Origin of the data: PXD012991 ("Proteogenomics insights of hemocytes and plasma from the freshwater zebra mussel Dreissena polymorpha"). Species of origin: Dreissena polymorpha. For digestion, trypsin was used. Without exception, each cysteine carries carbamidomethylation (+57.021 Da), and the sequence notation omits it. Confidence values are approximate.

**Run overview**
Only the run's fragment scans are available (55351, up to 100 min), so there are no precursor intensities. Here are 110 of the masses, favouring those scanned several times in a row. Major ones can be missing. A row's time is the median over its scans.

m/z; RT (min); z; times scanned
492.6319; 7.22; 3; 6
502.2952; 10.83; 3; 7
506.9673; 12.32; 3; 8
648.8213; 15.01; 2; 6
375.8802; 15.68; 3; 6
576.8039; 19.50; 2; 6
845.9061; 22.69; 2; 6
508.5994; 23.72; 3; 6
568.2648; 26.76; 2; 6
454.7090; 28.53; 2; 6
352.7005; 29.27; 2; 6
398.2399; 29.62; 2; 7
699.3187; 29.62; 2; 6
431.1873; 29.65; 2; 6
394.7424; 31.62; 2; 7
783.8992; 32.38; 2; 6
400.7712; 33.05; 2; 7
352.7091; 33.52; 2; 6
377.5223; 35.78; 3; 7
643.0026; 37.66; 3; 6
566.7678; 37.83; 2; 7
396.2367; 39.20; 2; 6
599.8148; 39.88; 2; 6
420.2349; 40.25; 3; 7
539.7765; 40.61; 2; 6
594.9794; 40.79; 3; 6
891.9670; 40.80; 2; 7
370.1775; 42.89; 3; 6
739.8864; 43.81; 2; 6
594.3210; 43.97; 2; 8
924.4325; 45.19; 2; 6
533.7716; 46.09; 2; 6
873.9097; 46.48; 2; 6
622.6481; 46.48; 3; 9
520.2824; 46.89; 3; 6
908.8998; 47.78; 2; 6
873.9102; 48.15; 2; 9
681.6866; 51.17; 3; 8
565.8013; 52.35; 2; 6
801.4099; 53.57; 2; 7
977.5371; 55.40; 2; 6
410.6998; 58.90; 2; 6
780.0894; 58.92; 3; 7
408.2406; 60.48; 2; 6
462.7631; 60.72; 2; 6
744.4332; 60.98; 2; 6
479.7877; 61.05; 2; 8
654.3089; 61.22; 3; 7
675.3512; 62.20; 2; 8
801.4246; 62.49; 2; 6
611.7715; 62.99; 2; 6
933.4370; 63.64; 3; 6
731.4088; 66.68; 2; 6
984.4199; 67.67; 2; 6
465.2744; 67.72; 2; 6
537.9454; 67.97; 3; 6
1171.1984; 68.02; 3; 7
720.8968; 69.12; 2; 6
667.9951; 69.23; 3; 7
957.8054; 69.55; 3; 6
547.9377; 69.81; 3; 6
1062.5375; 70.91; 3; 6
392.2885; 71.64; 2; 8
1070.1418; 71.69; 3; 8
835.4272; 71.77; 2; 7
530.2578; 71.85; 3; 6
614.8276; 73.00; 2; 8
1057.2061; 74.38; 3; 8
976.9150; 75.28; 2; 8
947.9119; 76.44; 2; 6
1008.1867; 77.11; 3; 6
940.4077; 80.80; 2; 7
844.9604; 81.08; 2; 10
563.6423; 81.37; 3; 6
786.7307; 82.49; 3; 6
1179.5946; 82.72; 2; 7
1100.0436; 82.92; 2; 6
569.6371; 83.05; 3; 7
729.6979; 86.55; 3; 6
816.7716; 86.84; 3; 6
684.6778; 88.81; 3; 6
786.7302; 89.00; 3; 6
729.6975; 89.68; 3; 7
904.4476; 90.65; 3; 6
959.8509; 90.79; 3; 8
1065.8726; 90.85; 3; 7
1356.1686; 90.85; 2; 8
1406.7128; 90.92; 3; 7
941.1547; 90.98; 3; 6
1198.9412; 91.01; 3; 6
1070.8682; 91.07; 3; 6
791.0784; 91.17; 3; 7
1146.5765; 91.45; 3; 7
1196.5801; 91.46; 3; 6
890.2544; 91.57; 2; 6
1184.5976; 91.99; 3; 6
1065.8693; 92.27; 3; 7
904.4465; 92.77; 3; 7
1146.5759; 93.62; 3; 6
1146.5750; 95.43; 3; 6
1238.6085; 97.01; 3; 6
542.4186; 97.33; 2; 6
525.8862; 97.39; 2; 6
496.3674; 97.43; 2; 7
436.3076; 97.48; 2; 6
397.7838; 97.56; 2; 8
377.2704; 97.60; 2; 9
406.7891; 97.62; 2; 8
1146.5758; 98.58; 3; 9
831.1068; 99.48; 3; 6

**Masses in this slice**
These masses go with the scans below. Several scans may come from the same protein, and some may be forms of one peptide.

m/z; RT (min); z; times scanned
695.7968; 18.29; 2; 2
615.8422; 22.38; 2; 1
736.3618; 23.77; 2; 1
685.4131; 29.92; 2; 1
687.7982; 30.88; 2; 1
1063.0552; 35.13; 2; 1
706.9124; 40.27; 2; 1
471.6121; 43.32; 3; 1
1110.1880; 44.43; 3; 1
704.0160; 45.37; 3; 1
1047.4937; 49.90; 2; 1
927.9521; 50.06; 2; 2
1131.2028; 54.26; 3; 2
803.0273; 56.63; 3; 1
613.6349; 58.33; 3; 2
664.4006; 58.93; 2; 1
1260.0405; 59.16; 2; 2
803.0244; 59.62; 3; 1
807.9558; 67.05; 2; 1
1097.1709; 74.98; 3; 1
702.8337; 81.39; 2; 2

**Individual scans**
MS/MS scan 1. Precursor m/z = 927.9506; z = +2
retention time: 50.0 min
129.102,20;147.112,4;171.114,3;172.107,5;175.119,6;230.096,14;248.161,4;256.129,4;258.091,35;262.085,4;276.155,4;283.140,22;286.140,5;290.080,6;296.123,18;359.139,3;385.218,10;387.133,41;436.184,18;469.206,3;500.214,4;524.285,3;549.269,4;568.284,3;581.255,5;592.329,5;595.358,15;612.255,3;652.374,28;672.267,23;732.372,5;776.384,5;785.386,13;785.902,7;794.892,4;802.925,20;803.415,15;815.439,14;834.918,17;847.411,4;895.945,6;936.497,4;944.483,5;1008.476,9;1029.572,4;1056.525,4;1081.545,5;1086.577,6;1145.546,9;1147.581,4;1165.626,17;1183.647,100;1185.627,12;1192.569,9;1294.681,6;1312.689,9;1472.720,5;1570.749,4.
Possible sequences:
1. GEPGQIQHAIQM(ox)ICEK: 90%
Protein: K Homology domain-containing protein (DPMN_150610, A0A9D4FE32)
Ion assignments: y1-H2O (129.102); y1 (147.112); a3 (256.129); y2 (276.155); y3 (436.184); b5 (469.206); y4 (549.269); y14^2 (834.918); b8 (847.411); p-CH4SO^2 (895.945); y8-CH4SO (944.483); y8 (1008.476); y9-CH4SO (1081.545); y9 (1145.546)

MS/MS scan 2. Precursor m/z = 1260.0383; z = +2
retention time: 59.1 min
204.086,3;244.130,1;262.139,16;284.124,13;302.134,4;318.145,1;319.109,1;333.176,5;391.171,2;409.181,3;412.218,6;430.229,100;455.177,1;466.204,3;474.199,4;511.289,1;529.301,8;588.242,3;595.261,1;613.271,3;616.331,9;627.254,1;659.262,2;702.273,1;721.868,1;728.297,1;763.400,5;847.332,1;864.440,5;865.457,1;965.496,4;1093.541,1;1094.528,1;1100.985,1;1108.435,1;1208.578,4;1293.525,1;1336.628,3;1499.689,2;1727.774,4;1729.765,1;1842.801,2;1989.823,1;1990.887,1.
Possible sequences:
1. GM(ox)GGPGGFDGGNYQDQTTFSVPADK: 99%
Protein: K Homology domain-containing protein (DPMN_150610, A0A9D4FE32)
Ion assignments: y2-H2O (244.130); y2 (262.139); internal PAD (284.124); b4 (319.109); y3 (333.176); b6-CH4SO (409.181); y4-H2O (412.218); y4 (430.229); b6-H2O (455.177); b7-CH4SO (466.204); internal PGGFD (474.199); y5-H2O (511.289); y5 (529.301); b8-CH4SO (613.271); y6 (616.331); b8-H2O (659.262); b9-CH4SO (728.297); y7 (763.400); y8 (864.440); y9 (965.496); y10 (1093.541); y21^2 (1100.985); y11 (1208.578); y12 (1336.628); y13 (1499.689); y16 (1727.774); y17 (1842.801)

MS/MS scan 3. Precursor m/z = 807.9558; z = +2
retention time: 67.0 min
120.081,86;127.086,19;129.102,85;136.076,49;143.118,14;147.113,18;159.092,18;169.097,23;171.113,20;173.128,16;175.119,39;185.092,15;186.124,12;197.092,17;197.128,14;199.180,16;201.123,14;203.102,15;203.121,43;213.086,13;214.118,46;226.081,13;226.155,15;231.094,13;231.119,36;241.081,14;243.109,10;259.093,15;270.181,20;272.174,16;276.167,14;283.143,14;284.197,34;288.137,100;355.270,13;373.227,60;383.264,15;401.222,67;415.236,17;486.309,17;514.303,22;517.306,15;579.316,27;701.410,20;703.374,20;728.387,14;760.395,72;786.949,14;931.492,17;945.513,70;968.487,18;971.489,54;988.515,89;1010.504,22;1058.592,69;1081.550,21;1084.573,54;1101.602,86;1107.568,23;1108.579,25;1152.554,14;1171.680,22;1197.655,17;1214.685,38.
Possible sequences:
1. MVGLIIGK(carb)GGEQITR: 90%
Protein: K Homology domain-containing protein (DPMN_150610, A0A9D4FE32)
Ion assignments: internal GL-CO (143.118); internal GL (171.113); y1 (175.119); a2 (203.121); b2 (231.119); internal VGL (270.181); y2 (276.167); internal GLI (284.197); b3 (288.137); a4 (373.227); internal VGLI (383.264); b4 (401.222); a5 (486.309); b5 (514.303); y4 (517.306); y6 (703.374); y7 (760.395); y8 (931.492); y9-NH3 (971.489); y9 (988.515); y10-NH3 (1084.573); y10 (1101.602); y11-NH3 (1197.655); y11 (1214.685)

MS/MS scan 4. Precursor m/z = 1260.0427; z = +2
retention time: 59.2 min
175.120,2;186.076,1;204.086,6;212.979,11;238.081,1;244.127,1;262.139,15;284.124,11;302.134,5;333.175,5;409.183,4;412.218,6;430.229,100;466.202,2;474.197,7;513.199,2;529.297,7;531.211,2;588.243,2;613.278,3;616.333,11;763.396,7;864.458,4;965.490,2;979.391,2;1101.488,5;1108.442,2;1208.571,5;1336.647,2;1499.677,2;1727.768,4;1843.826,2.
Same precursor as scan 2 and at about the same time. Recurring here: scan 2's y6, y7, y8, y9, y11, y12, y13 and y16.
Possible sequences:
1. GM(ox)GGPGGFDGGNYQDQTTFSVPADK: 99%
Protein: K Homology domain-containing protein (DPMN_150610, A0A9D4FE32)
Ion assignments: y2-H2O (244.127); y2 (262.139); internal PAD (284.124); y3 (333.175); b6-CH4SO (409.183); y4-H2O (412.218); y4 (430.229); b7-CH4SO (466.202); internal PGGFD (474.197); y5 (529.297); y6 (616.333); y7 (763.396); y8 (864.458); y9 (965.490); y11 (1208.571); y12 (1336.647); y13 (1499.677); y16 (1727.768)

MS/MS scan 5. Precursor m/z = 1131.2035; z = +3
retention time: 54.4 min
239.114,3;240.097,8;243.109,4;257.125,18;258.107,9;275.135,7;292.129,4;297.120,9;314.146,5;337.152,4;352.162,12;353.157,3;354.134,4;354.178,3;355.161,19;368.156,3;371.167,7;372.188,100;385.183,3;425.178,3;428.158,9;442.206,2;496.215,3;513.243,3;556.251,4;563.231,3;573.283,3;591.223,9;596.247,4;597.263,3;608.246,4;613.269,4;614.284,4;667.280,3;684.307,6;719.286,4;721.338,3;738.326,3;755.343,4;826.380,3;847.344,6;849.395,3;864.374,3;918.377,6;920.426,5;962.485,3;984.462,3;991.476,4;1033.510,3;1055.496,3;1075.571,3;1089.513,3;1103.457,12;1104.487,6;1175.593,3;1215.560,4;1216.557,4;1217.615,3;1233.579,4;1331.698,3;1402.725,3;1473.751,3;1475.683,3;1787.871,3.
Possible sequences:
1. QQGMYQQANAILAQHQQQQAAAGGQQGGQPQQ: 90%
Protein: K Homology domain-containing protein (DPMN_150610, A0A9D4FE32)
Ion assignments: b2-H2O (239.114); b2-NH3 (240.097); internal GGQ (243.109); b2 (257.125); y2-NH3 (258.107); y2 (275.135); internal YQ (292.129); b3-NH3 (297.120); b3 (314.146); y3-H2O (354.178); y3-NH3 (355.161); internal GGQQ (371.167); y3 (372.188); internal QQQ (385.183); b4-NH3 (428.158); internal QQAN (442.206); internal QQQQ (513.243); b5-NH3 (591.223); y6-NH3 (597.263); b5 (608.246); y6 (614.284); b6-NH3 (719.286); b7-NH3 (847.344); b7 (864.374); b8-NH3 (918.377); y10 (984.462); y11 (1055.496); b19-NH3^2 (1089.513); b10-NH3 (1103.457); b11-H2O (1215.560); b11-NH3 (1216.557); b11 (1233.579)

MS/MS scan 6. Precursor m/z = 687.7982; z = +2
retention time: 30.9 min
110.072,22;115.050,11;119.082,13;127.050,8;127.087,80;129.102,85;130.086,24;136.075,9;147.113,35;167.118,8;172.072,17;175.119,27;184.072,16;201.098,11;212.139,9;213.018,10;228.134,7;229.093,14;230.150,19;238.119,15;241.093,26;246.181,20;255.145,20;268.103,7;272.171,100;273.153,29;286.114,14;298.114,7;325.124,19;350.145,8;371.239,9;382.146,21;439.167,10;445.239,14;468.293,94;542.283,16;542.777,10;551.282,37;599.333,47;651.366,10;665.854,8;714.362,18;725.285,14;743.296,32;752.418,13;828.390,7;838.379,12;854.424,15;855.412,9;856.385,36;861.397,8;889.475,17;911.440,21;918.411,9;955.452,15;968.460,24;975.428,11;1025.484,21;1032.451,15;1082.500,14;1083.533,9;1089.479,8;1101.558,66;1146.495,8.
Possible sequences:
1. GGGGGGGGGM(ox)DMPVPR: 99%
Protein: K Homology domain-containing protein (DPMN_150610, A0A9D4FE32)
Ion assignments: b2 (115.050); b3 (172.072); y1 (175.119); a4 (201.098); b4 (229.093); y2-NH3 (255.145); b5-H2O (268.103); y2 (272.171); b5 (286.114); b6-H2O (325.124); y3 (371.239); b7-H2O (382.146); b8-H2O (439.167); y4 (468.293); y5 (599.333); y6 (714.362); y8-CH4SO (854.424); y7 (861.397); y9-CH4SO (911.440); y8 (918.411); y10-CH4SO (968.460); y9 (975.428); y11-CH4SO (1025.484); y10 (1032.451); y12-CH4SO (1082.500); y11 (1089.479); y12 (1146.495)

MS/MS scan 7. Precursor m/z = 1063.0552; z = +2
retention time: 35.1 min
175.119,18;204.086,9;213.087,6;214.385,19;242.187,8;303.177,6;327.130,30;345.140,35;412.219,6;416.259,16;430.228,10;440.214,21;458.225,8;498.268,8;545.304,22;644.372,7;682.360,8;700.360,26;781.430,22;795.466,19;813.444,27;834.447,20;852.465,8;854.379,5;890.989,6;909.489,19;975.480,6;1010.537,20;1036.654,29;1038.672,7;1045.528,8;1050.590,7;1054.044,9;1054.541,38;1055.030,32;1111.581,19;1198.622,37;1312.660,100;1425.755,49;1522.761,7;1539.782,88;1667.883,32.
Possible sequences:
1. GGETIKNINSTTGAHVELQR: 99%
Protein: K Homology domain-containing protein (DPMN_150610, A0A9D4FE32)
Ion assignments: y1 (175.119); internal IK (242.187); y2 (303.177); b4-H2O (327.130); b4 (345.140); y3 (416.259); a5 (430.228); b5-H2O (440.214); b5 (458.225); y4 (545.304); y5 (644.372); b7 (700.360); y6 (781.430); b8 (813.444); y15^2 (834.447); y7 (852.465); y16^2 (890.989); y8 (909.489); y9 (1010.537); p-H2O^2 (1054.044); p-NH3^2 (1054.541); y10 (1111.581); y11 (1198.622); y12 (1312.660); y13 (1425.755); y14-NH3 (1522.761); y14 (1539.782); y15 (1667.883)

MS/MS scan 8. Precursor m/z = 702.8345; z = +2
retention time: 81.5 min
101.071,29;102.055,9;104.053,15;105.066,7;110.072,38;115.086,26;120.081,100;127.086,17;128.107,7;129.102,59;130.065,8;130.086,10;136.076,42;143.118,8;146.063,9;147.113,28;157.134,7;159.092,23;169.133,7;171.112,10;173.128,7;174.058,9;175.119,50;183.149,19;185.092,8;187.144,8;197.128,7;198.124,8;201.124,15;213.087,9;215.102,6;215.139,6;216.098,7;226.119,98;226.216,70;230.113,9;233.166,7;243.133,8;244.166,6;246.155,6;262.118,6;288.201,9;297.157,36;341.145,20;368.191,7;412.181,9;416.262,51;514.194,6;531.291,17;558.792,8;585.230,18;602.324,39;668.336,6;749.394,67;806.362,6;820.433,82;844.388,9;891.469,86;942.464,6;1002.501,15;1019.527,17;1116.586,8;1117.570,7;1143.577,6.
Possible sequences:
1. (ac)-MDPQAAFADAVAR: 99%
Protein: K Homology domain-containing protein (DPMN_150610, A0A9D4FE32)
Ion assignments: imm. Q (101.071); imm. M (104.053); imm. F (120.081); internal AV-CO (143.118); a1 (146.063); internal AV (171.112); b1 (174.058); y1 (175.119); internal DP-CO (185.092); internal PQ-CO (198.124); internal DP (213.087); internal PQ (226.119); y2 (246.155); internal PQA (297.157); internal DPQ (341.145); internal PQAA (368.191); internal DPQA (412.181); y4 (416.262); b4 (514.194); y5 (531.291); y11^2 (558.792); b5 (585.230); y6 (602.324); y7 (749.394); y8 (820.433); y9 (891.469); y10-NH3 (1002.501); y10 (1019.527); y11 (1116.586)

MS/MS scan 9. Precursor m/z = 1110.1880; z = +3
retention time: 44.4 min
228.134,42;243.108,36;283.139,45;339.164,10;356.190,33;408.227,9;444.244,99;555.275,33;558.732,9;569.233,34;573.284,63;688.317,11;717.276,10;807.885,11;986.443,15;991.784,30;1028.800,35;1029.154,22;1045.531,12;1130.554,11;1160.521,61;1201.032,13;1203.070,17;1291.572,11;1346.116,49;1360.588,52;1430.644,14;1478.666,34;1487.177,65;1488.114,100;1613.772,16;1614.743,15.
Possible sequences:
1. INQPGQGGGDGISSGKRPFDAEPNNFDEPEAK: 90%
Protein: K Homology domain-containing protein (DPMN_150610, A0A9D4FE32)
Ion assignments: b2 (228.134); internal NQ (243.108); internal QPG (283.139); b3-NH3 (339.164); b3 (356.190); y4 (444.244); y5-H2O (555.275); y5 (573.284); y6 (688.317); y29^3 (991.784); y10 (1160.521); y22^2 (1203.070); y26^2 (1346.116); y12 (1360.588); y29-NH3^2 (1478.666); y29^2 (1487.177)

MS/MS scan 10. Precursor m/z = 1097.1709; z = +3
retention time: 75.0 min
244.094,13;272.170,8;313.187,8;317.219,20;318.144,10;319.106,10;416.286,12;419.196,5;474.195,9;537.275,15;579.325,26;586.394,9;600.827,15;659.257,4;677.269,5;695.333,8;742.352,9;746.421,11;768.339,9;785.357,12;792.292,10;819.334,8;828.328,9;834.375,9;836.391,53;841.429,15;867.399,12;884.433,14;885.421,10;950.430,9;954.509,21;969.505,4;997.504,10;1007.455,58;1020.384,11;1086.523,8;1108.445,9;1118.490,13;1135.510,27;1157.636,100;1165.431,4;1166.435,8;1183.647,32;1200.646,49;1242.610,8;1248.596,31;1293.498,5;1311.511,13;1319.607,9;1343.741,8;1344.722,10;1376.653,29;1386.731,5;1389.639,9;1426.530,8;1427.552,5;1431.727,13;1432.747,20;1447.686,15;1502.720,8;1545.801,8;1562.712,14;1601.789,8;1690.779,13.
Possible sequences:
1. GM(ox)GGPGGFDGGNYQDQTTFSVPADK(carb)CGLVIGK: 40%
Protein: K Homology domain-containing protein (DPMN_150610, A0A9D4FE32), if the peptide is right
Ion assignments: y3 (317.219); b4 (319.106); y4 (416.286); internal PGGFD (474.195); y6 (586.394); y11^2 (600.827); b8-H2O (659.257); b8 (677.269); y7 (746.421); b9 (792.292); b12 (1020.384); b13-H2O (1165.431); b13-NH3 (1166.435); y11 (1200.646); b14-H2O (1293.498); b14 (1311.511); y13 (1386.731); b15 (1426.530)

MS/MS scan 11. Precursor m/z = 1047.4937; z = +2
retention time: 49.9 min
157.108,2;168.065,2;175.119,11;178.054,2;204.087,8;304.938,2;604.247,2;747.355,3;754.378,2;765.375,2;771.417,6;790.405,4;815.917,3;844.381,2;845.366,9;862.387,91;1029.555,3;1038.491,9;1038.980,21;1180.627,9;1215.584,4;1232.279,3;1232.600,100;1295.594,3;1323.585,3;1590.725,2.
Possible sequences:
1. RSPFMQDPSGGYPGLNQSR: 90%
Protein: K Homology domain-containing protein (DPMN_150610, A0A9D4FE32)
Ion assignments: y1-H2O (157.108); y1 (175.119); b6 (747.355); y7-NH3 (754.378); y7 (771.417); b7-H2O (844.381); b7-NH3 (845.366); b7 (862.387); p-H2O^2 (1038.491); p-NH3^2 (1038.980); y12-NH3 (1215.584); y12 (1232.600); b12 (1323.585); b15 (1590.725)

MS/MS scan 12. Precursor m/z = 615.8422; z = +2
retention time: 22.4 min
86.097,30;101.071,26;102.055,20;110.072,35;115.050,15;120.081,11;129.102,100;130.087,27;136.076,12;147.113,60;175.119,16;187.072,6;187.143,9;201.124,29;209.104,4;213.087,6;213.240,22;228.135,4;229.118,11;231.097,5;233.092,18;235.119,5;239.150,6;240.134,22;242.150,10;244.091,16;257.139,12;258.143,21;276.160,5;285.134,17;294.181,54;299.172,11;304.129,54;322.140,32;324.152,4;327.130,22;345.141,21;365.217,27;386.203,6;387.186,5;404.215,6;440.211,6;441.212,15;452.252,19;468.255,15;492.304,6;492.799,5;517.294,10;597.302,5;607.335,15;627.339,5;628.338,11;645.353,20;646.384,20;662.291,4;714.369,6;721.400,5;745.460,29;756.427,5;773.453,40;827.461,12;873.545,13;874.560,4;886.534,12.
Possible sequences:
1. GGETIKQLQEK: 90%
Protein: K Homology domain-containing protein (DPMN_150610, A0A9D4FE32)
Ion assignments: imm. L/I (86.097); imm. Q (101.071); imm. E (102.055); b2 (115.050); y1-H2O (129.102); y1-NH3 (130.087); y1 (147.113); b3 (244.091); y2-H2O (258.143); y2 (276.160); b4-H2O (327.130); b4 (345.141); y3-H2O (386.203); y3-NH3 (387.186); y3 (404.215); b5-H2O (440.211); y4 (517.294); y5-H2O (627.339); y5-NH3 (628.338); y5 (645.353); b7 (714.369); y6-NH3 (756.427); y6 (773.453); b8 (827.461); y7 (886.534)

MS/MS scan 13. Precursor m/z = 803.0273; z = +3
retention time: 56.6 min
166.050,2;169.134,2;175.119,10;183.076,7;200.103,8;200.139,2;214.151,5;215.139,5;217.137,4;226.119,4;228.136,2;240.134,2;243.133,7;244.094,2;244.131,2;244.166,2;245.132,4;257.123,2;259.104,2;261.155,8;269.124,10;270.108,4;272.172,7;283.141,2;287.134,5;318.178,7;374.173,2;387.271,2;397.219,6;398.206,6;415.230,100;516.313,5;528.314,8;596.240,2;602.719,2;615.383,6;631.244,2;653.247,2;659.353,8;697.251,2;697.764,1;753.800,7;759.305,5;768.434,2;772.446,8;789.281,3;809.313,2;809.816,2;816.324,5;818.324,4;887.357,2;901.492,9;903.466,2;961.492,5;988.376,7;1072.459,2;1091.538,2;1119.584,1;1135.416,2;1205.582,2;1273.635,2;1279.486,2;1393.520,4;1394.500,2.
Possible sequences:
1. AQGSDHGYGDM(ox)SGNLEIMIPGNK: 99%
Protein: K Homology domain-containing protein (DPMN_150610, A0A9D4FE32)
Ion assignments: b2-NH3 (183.076); b2 (200.103); internal NL-CO (200.139); internal LE-CO (215.139); internal IM-CO (217.137); internal NL (228.136); internal LE (243.133); y2-NH3 (244.131); internal IM (245.132); b3 (257.123); internal SGN (259.104); y2 (261.155); internal PGN (269.124); y3 (318.178); internal EIM (374.173); y4-H2O (397.219); y4-NH3 (398.206); y4 (415.230); y5 (528.314); b6 (596.240); b12-H2O^2 (602.719); y6 (659.353); b14^2 (697.251); b15^2 (753.800); y7 (772.446); b16-H2O^2 (809.313); b16-NH3^2 (809.816); b8 (816.324); b16^2 (818.324); y8 (901.492); b10 (988.376); b11 (1135.416); b13 (1279.486); b14 (1393.520)

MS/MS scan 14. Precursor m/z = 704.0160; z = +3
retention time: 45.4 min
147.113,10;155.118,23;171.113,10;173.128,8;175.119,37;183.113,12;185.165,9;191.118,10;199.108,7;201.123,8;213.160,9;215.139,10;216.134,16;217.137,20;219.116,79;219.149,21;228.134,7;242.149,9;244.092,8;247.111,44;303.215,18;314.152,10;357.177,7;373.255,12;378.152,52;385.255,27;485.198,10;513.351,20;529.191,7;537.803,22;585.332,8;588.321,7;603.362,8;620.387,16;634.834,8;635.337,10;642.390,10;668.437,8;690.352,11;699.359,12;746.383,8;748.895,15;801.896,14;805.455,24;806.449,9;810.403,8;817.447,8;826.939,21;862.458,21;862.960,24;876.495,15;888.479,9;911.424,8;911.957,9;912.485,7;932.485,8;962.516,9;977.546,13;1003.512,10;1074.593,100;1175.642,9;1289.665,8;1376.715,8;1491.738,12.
Possible sequences:
1. M(ox)VMIQDSNTPTAYEKPLR: 98%
Protein: K Homology domain-containing protein (DPMN_150610, A0A9D4FE32)
Ion assignments: internal TP-CO (171.113); y1 (175.119); b2-CH4SO (183.113); internal TP (199.108); a2 (219.116); internal IQ (242.149); internal QD (244.092); b2 (247.111); b3-CH4SO (314.152); internal IQD (357.177); b3 (378.152); y3 (385.255); y4 (513.351); y9^2 (537.803); y10^2 (588.321); y5 (642.390); y13^2 (746.383); y14-NH3^2 (801.896); y6 (805.455); y14^2 (810.403); y7 (876.495); y8 (977.546); y9 (1074.593); y10 (1175.642); y12 (1376.715); y13 (1491.738)

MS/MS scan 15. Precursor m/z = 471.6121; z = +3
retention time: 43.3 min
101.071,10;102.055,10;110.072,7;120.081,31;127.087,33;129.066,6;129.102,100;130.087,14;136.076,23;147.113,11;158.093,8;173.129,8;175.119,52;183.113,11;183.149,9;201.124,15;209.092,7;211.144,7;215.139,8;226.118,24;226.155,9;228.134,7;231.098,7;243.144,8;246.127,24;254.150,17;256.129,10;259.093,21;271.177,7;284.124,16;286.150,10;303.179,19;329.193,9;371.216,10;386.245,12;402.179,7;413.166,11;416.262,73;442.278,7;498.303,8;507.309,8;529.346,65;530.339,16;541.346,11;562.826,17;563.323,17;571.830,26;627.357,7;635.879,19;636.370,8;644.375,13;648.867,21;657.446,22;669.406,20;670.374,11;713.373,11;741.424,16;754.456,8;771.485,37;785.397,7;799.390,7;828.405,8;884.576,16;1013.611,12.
Possible sequences:
1. VK(carb)EEINKIIQR: 60%
2. (carb)-VKEEINKIIQR: 25%
Protein: K Homology domain-containing protein (DPMN_150610, A0A9D4FE32)
Ion assignments for the first candidate: imm. Q (101.071); imm. E (102.055); b2-H2O^2 (127.087); y1-NH3 (158.093); y1 (175.119); internal IN (228.134); internal EE-CO (231.098); internal NK (243.144); b2-NH3 (254.150); b4-H2O^2 (256.129); internal EE (259.093); b2 (271.177); y2-NH3 (286.150); y2 (303.179); y6^2 (386.245); y3 (416.262); y8-H2O^2 (498.303); y8^2 (507.309); y4 (529.346); y9-H2O^2 (562.826); y9-H2O^2 13C (563.323); y9^2 (571.830); y10-NH3^2 (648.867); y5 (657.446); y6-NH3 (754.456); y6 (771.485); y7 (884.576); y8 (1013.611)

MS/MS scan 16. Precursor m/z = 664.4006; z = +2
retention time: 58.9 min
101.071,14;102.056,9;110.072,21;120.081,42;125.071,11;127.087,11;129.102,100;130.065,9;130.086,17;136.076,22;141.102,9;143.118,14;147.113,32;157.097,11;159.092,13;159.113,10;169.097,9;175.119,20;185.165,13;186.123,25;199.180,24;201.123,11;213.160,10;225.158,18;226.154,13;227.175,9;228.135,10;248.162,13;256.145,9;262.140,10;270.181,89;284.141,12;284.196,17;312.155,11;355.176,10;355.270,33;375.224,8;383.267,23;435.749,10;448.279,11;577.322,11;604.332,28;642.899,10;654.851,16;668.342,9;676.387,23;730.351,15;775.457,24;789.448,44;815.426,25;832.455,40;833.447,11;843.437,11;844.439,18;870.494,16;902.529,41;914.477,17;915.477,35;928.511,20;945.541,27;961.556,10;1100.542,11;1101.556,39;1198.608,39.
Possible sequences:
1. VGLIIGK(carb)GGETIK: 90%
Protein: K Homology domain-containing protein (DPMN_150610, A0A9D4FE32)
Ion assignments: imm. E (102.056); a2 (129.102); y1-NH3 (130.086); y1 (147.113); b2 (157.097); b3 (270.181); internal GLI (284.196); a4 (355.270); b4 (383.267); y6 (604.332); y8-NH3 (815.426); y8 (832.455); y9-NH3 (928.511); y9 (945.541)

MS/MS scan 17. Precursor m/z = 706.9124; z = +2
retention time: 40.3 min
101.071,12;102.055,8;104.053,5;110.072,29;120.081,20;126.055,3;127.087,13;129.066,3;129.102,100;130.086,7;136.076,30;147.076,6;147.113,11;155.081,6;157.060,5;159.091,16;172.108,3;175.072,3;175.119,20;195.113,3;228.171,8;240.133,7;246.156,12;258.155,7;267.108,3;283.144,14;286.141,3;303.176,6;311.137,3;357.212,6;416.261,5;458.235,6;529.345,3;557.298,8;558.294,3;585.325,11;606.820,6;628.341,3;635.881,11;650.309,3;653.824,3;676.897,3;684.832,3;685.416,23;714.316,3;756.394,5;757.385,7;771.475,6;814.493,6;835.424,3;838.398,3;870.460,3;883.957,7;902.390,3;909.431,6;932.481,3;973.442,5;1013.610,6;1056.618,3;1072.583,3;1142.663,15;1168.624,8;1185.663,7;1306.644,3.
Possible sequences:
1. VKEEINK(carb)IIQR: 30%
Protein: K Homology domain-containing protein (DPMN_150610, A0A9D4FE32), if the peptide is right
Ion assignments: imm. Q (101.071); imm. E (102.055); y1 (175.119); b2 (228.171); y2 (303.176); b3 (357.212); y3 (416.261); y4 (529.345); y6 (814.493); y8 (1056.618); y9-NH3 (1168.624); y9 (1185.663)

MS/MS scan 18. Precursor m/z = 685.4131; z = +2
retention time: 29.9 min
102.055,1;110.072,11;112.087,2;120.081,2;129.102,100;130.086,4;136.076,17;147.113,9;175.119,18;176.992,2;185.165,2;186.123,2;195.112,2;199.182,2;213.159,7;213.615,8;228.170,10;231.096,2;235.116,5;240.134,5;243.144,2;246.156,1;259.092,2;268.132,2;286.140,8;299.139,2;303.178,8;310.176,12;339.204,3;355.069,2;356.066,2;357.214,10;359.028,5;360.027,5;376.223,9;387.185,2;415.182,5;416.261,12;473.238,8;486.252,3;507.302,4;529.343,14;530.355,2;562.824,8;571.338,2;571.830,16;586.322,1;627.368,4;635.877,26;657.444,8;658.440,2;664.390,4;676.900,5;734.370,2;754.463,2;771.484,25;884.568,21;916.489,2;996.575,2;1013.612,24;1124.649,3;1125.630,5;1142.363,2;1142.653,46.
Possible sequences:
1. VKEEINKIIQR: 99%
Protein: K Homology domain-containing protein (DPMN_150610, A0A9D4FE32)
Ion assignments: imm. E (102.055); imm. R-NH3 (112.087); y1 (175.119); b2 (228.170); internal EE-CO (231.096); internal NK (243.144); internal EE (259.092); y2 (303.178); b3-H2O (339.204); b3 (357.214); internal KEE (387.185); y3 (416.261); b4 (486.252); y4 (529.343); y9-H2O^2 (562.824); y9^2 (571.830); y10-NH3^2 (627.368); y10^2 (635.877); y5 (657.444); p-NH3^2 (676.900); y6-NH3 (754.463); y6 (771.484); y7 (884.568); y8-NH3 (996.575); y8 (1013.612); y9-H2O (1124.649); y9-NH3 (1125.630); y9 (1142.653)

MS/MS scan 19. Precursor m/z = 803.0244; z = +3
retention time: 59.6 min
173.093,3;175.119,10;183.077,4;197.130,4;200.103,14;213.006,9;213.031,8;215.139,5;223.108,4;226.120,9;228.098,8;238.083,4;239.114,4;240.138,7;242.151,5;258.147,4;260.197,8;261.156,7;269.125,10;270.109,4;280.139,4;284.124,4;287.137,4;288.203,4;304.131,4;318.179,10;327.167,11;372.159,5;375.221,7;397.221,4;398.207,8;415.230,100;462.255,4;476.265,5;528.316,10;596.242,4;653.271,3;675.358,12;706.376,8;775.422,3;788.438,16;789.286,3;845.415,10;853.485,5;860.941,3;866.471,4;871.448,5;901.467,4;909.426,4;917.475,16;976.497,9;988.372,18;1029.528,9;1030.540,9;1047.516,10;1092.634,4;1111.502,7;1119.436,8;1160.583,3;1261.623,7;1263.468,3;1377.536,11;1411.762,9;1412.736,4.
Same precursor as scan 13, but 3 min later. A modification may sit on another residue here, which would move the fragments between the two sites. Recurring here: that scan's b2, b6, b10, y2, y3, y4 and y5.
Possible sequences:
1. AQGSDHGYGDMSGNLEIM(ox)IPGNK: 98%
Protein: K Homology domain-containing protein (DPMN_150610, A0A9D4FE32)
Ion assignments: b2-NH3 (183.077); b2 (200.103); b3-H2O (239.114); y2 (261.156); internal PGN (269.125); y3 (318.179); y4-H2O (397.221); y4-NH3 (398.207); y4 (415.230); y5 (528.316); b6 (596.242); b7 (653.271); y6 (675.358); y7 (788.438); y8-CH4SO (853.485); y8 (917.475); b10 (988.372); y9 (1030.540); b11 (1119.436); b13 (1263.468); b14 (1377.536)

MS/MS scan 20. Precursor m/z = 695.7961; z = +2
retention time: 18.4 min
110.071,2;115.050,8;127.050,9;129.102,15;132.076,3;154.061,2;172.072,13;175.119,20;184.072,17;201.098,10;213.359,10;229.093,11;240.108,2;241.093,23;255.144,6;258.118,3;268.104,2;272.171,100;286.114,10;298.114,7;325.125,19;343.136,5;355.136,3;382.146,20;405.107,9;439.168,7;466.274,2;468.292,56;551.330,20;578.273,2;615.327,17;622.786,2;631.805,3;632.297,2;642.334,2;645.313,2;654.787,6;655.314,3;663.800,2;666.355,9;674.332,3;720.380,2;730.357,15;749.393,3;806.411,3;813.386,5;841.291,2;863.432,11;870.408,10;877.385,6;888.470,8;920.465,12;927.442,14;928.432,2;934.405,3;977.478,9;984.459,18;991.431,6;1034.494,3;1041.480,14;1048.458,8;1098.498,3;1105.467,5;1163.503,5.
Relative to scan 6, the neutral mass is about 16.00 Da heavier. The peaks in common include that scan's b2, b3, b4, b5, y1, y2 and y4. Shifted by that mass: scan 6's y5 to 615.327, y6 to 730.357, y7 to 877.385, y8 to 934.405, y9 to 991.431.
Possible sequences:
1. GGGGGGGGGM(ox)DM(ox)PVPR: 99%
Protein: K Homology domain-containing protein (DPMN_150610, A0A9D4FE32)
Ion assignments: b2 (115.050); b3-H2O (154.061); b3 (172.072); y1 (175.119); a4 (201.098); b4 (229.093); y2-NH3 (255.144); a5 (258.118); b5-H2O (268.104); y2 (272.171); b5 (286.114); b6-H2O (325.125); b6 (343.136); b7-H2O (382.146); b8-H2O (439.168); y4 (468.292); y5-CH4SO (551.330); y5 (615.327); p-CH4SO^2 (663.800); y6-CH4SO (666.355); y6 (730.357); y7-CH4SO (813.386); y8-CH4SO (870.408); y7 (877.385); y8 (934.405); y10-CH4SO (984.459); y9 (991.431); y11-CH4SO (1041.480); y10 (1048.458); y12-CH4SO (1098.498); y11 (1105.467)

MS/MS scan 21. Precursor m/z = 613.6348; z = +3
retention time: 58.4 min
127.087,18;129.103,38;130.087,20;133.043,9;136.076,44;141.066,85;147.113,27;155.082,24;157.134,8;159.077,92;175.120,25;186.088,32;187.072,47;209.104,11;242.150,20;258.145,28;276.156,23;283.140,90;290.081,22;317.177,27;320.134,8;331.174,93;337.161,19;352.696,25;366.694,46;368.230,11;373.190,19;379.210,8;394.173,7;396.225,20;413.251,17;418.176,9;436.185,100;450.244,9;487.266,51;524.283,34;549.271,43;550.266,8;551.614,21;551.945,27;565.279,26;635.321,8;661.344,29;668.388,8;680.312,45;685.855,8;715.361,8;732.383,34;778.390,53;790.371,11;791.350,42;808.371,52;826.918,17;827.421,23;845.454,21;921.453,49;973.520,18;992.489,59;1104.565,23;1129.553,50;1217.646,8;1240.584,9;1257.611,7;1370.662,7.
Against scan 1, the neutral mass is about 16.00 Da lighter. Recurring here: that scan's y1, y2, y3 and y4. Shifted by that mass, divided by the ion's charge: that scan's y8 to 992.489, y9 to 1129.553, y14^2 to 826.918.
Possible sequences:
1. GEPGQIQHAIQMICEK: 99%
Protein: K Homology domain-containing protein (DPMN_150610, A0A9D4FE32)
Ion assignments: internal PG-CO (127.087); y1-H2O (129.103); y1-NH3 (130.087); imm. C(cam) (133.043); y1 (147.113); internal PG (155.082); a2 (159.077); internal GQ (186.088); b2 (187.072); internal HA (209.104); internal QI (242.150); y2-H2O (258.145); y2 (276.156); internal PGQ (283.140); internal CE (290.081); internal QHA (337.161); internal IQM (373.190); internal IQH (379.210); internal PGQI (396.225); y3-H2O (418.176); y3 (436.185); internal IQHA (450.244); internal PGQIQ (524.283); y4 (549.271); y14^3 (551.614); y14^3 13C (551.945); y9^2 (565.279); internal PGQIQH (661.344); y5 (680.312); y11^2 (685.855); y13^2 (778.390); y6-NH3 (791.350); y6 (808.371); y14^2 (826.918); y14^2 13C (827.421); y7 (921.453); y8 (992.489); y9 (1129.553); y10-NH3 (1240.584); y10 (1257.611)

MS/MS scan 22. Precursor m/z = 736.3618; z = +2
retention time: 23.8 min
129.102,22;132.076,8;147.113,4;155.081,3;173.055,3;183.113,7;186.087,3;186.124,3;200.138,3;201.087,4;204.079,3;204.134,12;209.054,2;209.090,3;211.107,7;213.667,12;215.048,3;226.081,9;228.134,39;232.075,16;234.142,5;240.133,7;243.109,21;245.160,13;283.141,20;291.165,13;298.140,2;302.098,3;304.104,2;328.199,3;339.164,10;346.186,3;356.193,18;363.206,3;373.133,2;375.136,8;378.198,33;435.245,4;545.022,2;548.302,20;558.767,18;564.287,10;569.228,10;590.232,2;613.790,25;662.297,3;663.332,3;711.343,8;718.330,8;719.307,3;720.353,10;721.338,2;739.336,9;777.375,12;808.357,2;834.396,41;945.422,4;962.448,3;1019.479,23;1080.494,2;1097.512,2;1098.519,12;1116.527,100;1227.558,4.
Relative to scan 9, this peptide measures about 1856.83 Da lighter. The peaks in common include scan 9's b2 and b3. Moved by the same mass, divided by the ion's charge: scan 9's y29^2 to 558.767 (y13^2 here).
Possible sequences:
1. INQPGQGGGDGISSGK: 99%
Protein: K Homology domain-containing protein (DPMN_150610, A0A9D4FE32)
Ion assignments: y1-H2O (129.102); y1 (147.113); internal PG (155.081); internal GD (173.055); internal GQ (186.087); y2-H2O (186.124); a2 (200.138); y2 (204.134); b2-NH3 (211.107); b2 (228.134); internal NQ (243.109); internal QPG (283.141); y3 (291.165); a3 (328.199); b3-NH3 (339.164); b3 (356.193); y4 (378.198); y6 (548.302); y13^2 (558.767); y14-H2O^2 (613.790); y7 (663.332); y8 (720.353); y9 (777.375); y10 (834.396); y11-NH3 (945.422); y11 (962.448); y12 (1019.479); y13-H2O (1098.519); y13 (1116.527); y14-NH3 (1227.558)

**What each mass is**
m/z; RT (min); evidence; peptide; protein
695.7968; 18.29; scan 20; GGGGGGGGGM(ox)DM(ox)PVPR; K Homology domain-containing protein (A0A9D4FE32)
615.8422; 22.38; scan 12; GGETIKQLQEK; K Homology domain-containing protein (A0A9D4FE32)
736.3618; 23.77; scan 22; INQPGQGGGDGISSGK; K Homology domain-containing protein (A0A9D4FE32)
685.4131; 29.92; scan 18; VKEEINKIIQR; K Homology domain-containing protein (A0A9D4FE32)
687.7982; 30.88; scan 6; GGGGGGGGGM(ox)DMPVPR; K Homology domain-containing protein (A0A9D4FE32)
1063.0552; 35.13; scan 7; GGETIKNINSTTGAHVELQR; K Homology domain-containing protein (A0A9D4FE32)
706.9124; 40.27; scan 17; VKEEINK(carb)IIQR (only a guess); K Homology domain-containing protein (A0A9D4FE32), if the peptide is right
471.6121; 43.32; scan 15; VK(carb)EEINKIIQR (site uncertain); K Homology domain-containing protein (A0A9D4FE32)
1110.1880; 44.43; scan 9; INQPGQGGGDGISSGKRPFDAEPNNFDEPEAK; K Homology domain-containing protein (A0A9D4FE32)
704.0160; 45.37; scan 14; M(ox)VMIQDSNTPTAYEKPLR; K Homology domain-containing protein (A0A9D4FE32)
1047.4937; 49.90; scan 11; RSPFMQDPSGGYPGLNQSR; K Homology domain-containing protein (A0A9D4FE32)
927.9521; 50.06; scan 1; GEPGQIQHAIQM(ox)ICEK; K Homology domain-containing protein (A0A9D4FE32)
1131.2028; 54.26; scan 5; QQGMYQQANAILAQHQQQQAAAGGQQGGQPQQ; K Homology domain-containing protein (A0A9D4FE32)
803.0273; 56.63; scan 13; AQGSDHGYGDM(ox)SGNLEIMIPGNK; K Homology domain-containing protein (A0A9D4FE32)
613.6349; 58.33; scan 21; GEPGQIQHAIQMICEK; K Homology domain-containing protein (A0A9D4FE32)
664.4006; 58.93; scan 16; VGLIIGK(carb)GGETIK; K Homology domain-containing protein (A0A9D4FE32)
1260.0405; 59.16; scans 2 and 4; GM(ox)GGPGGFDGGNYQDQTTFSVPADK; K Homology domain-containing protein (A0A9D4FE32)
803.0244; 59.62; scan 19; AQGSDHGYGDMSGNLEIM(ox)IPGNK; K Homology domain-containing protein (A0A9D4FE32)
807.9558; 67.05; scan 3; MVGLIIGK(carb)GGEQITR; K Homology domain-containing protein (A0A9D4FE32)
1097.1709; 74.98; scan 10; GM(ox)GGPGGFDGGNYQDQTTFSVPADK(carb)CGLVIGK (only a guess); K Homology domain-containing protein (A0A9D4FE32), if the peptide is right
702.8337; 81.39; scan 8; (ac)-MDPQAAFADAVAR; K Homology domain-containing protein (A0A9D4FE32)

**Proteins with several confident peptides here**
- Scans 1, 2, 3, 4, 5, 6, 7, 8, 9, 11, 12, 13, 14, 15, 16, 18, 19, 20, 21 and 22: 15 peptides of K Homology domain-containing protein (DPMN_150610, A0A9D4FE32). These scans cover residues 1-13, 21-71, 123-137, 172-223, 228-245, 286-301, 400-424, 432-451, 466-481 and 638-669 of its 669 residues. Scans 10 and 17 may belong here too.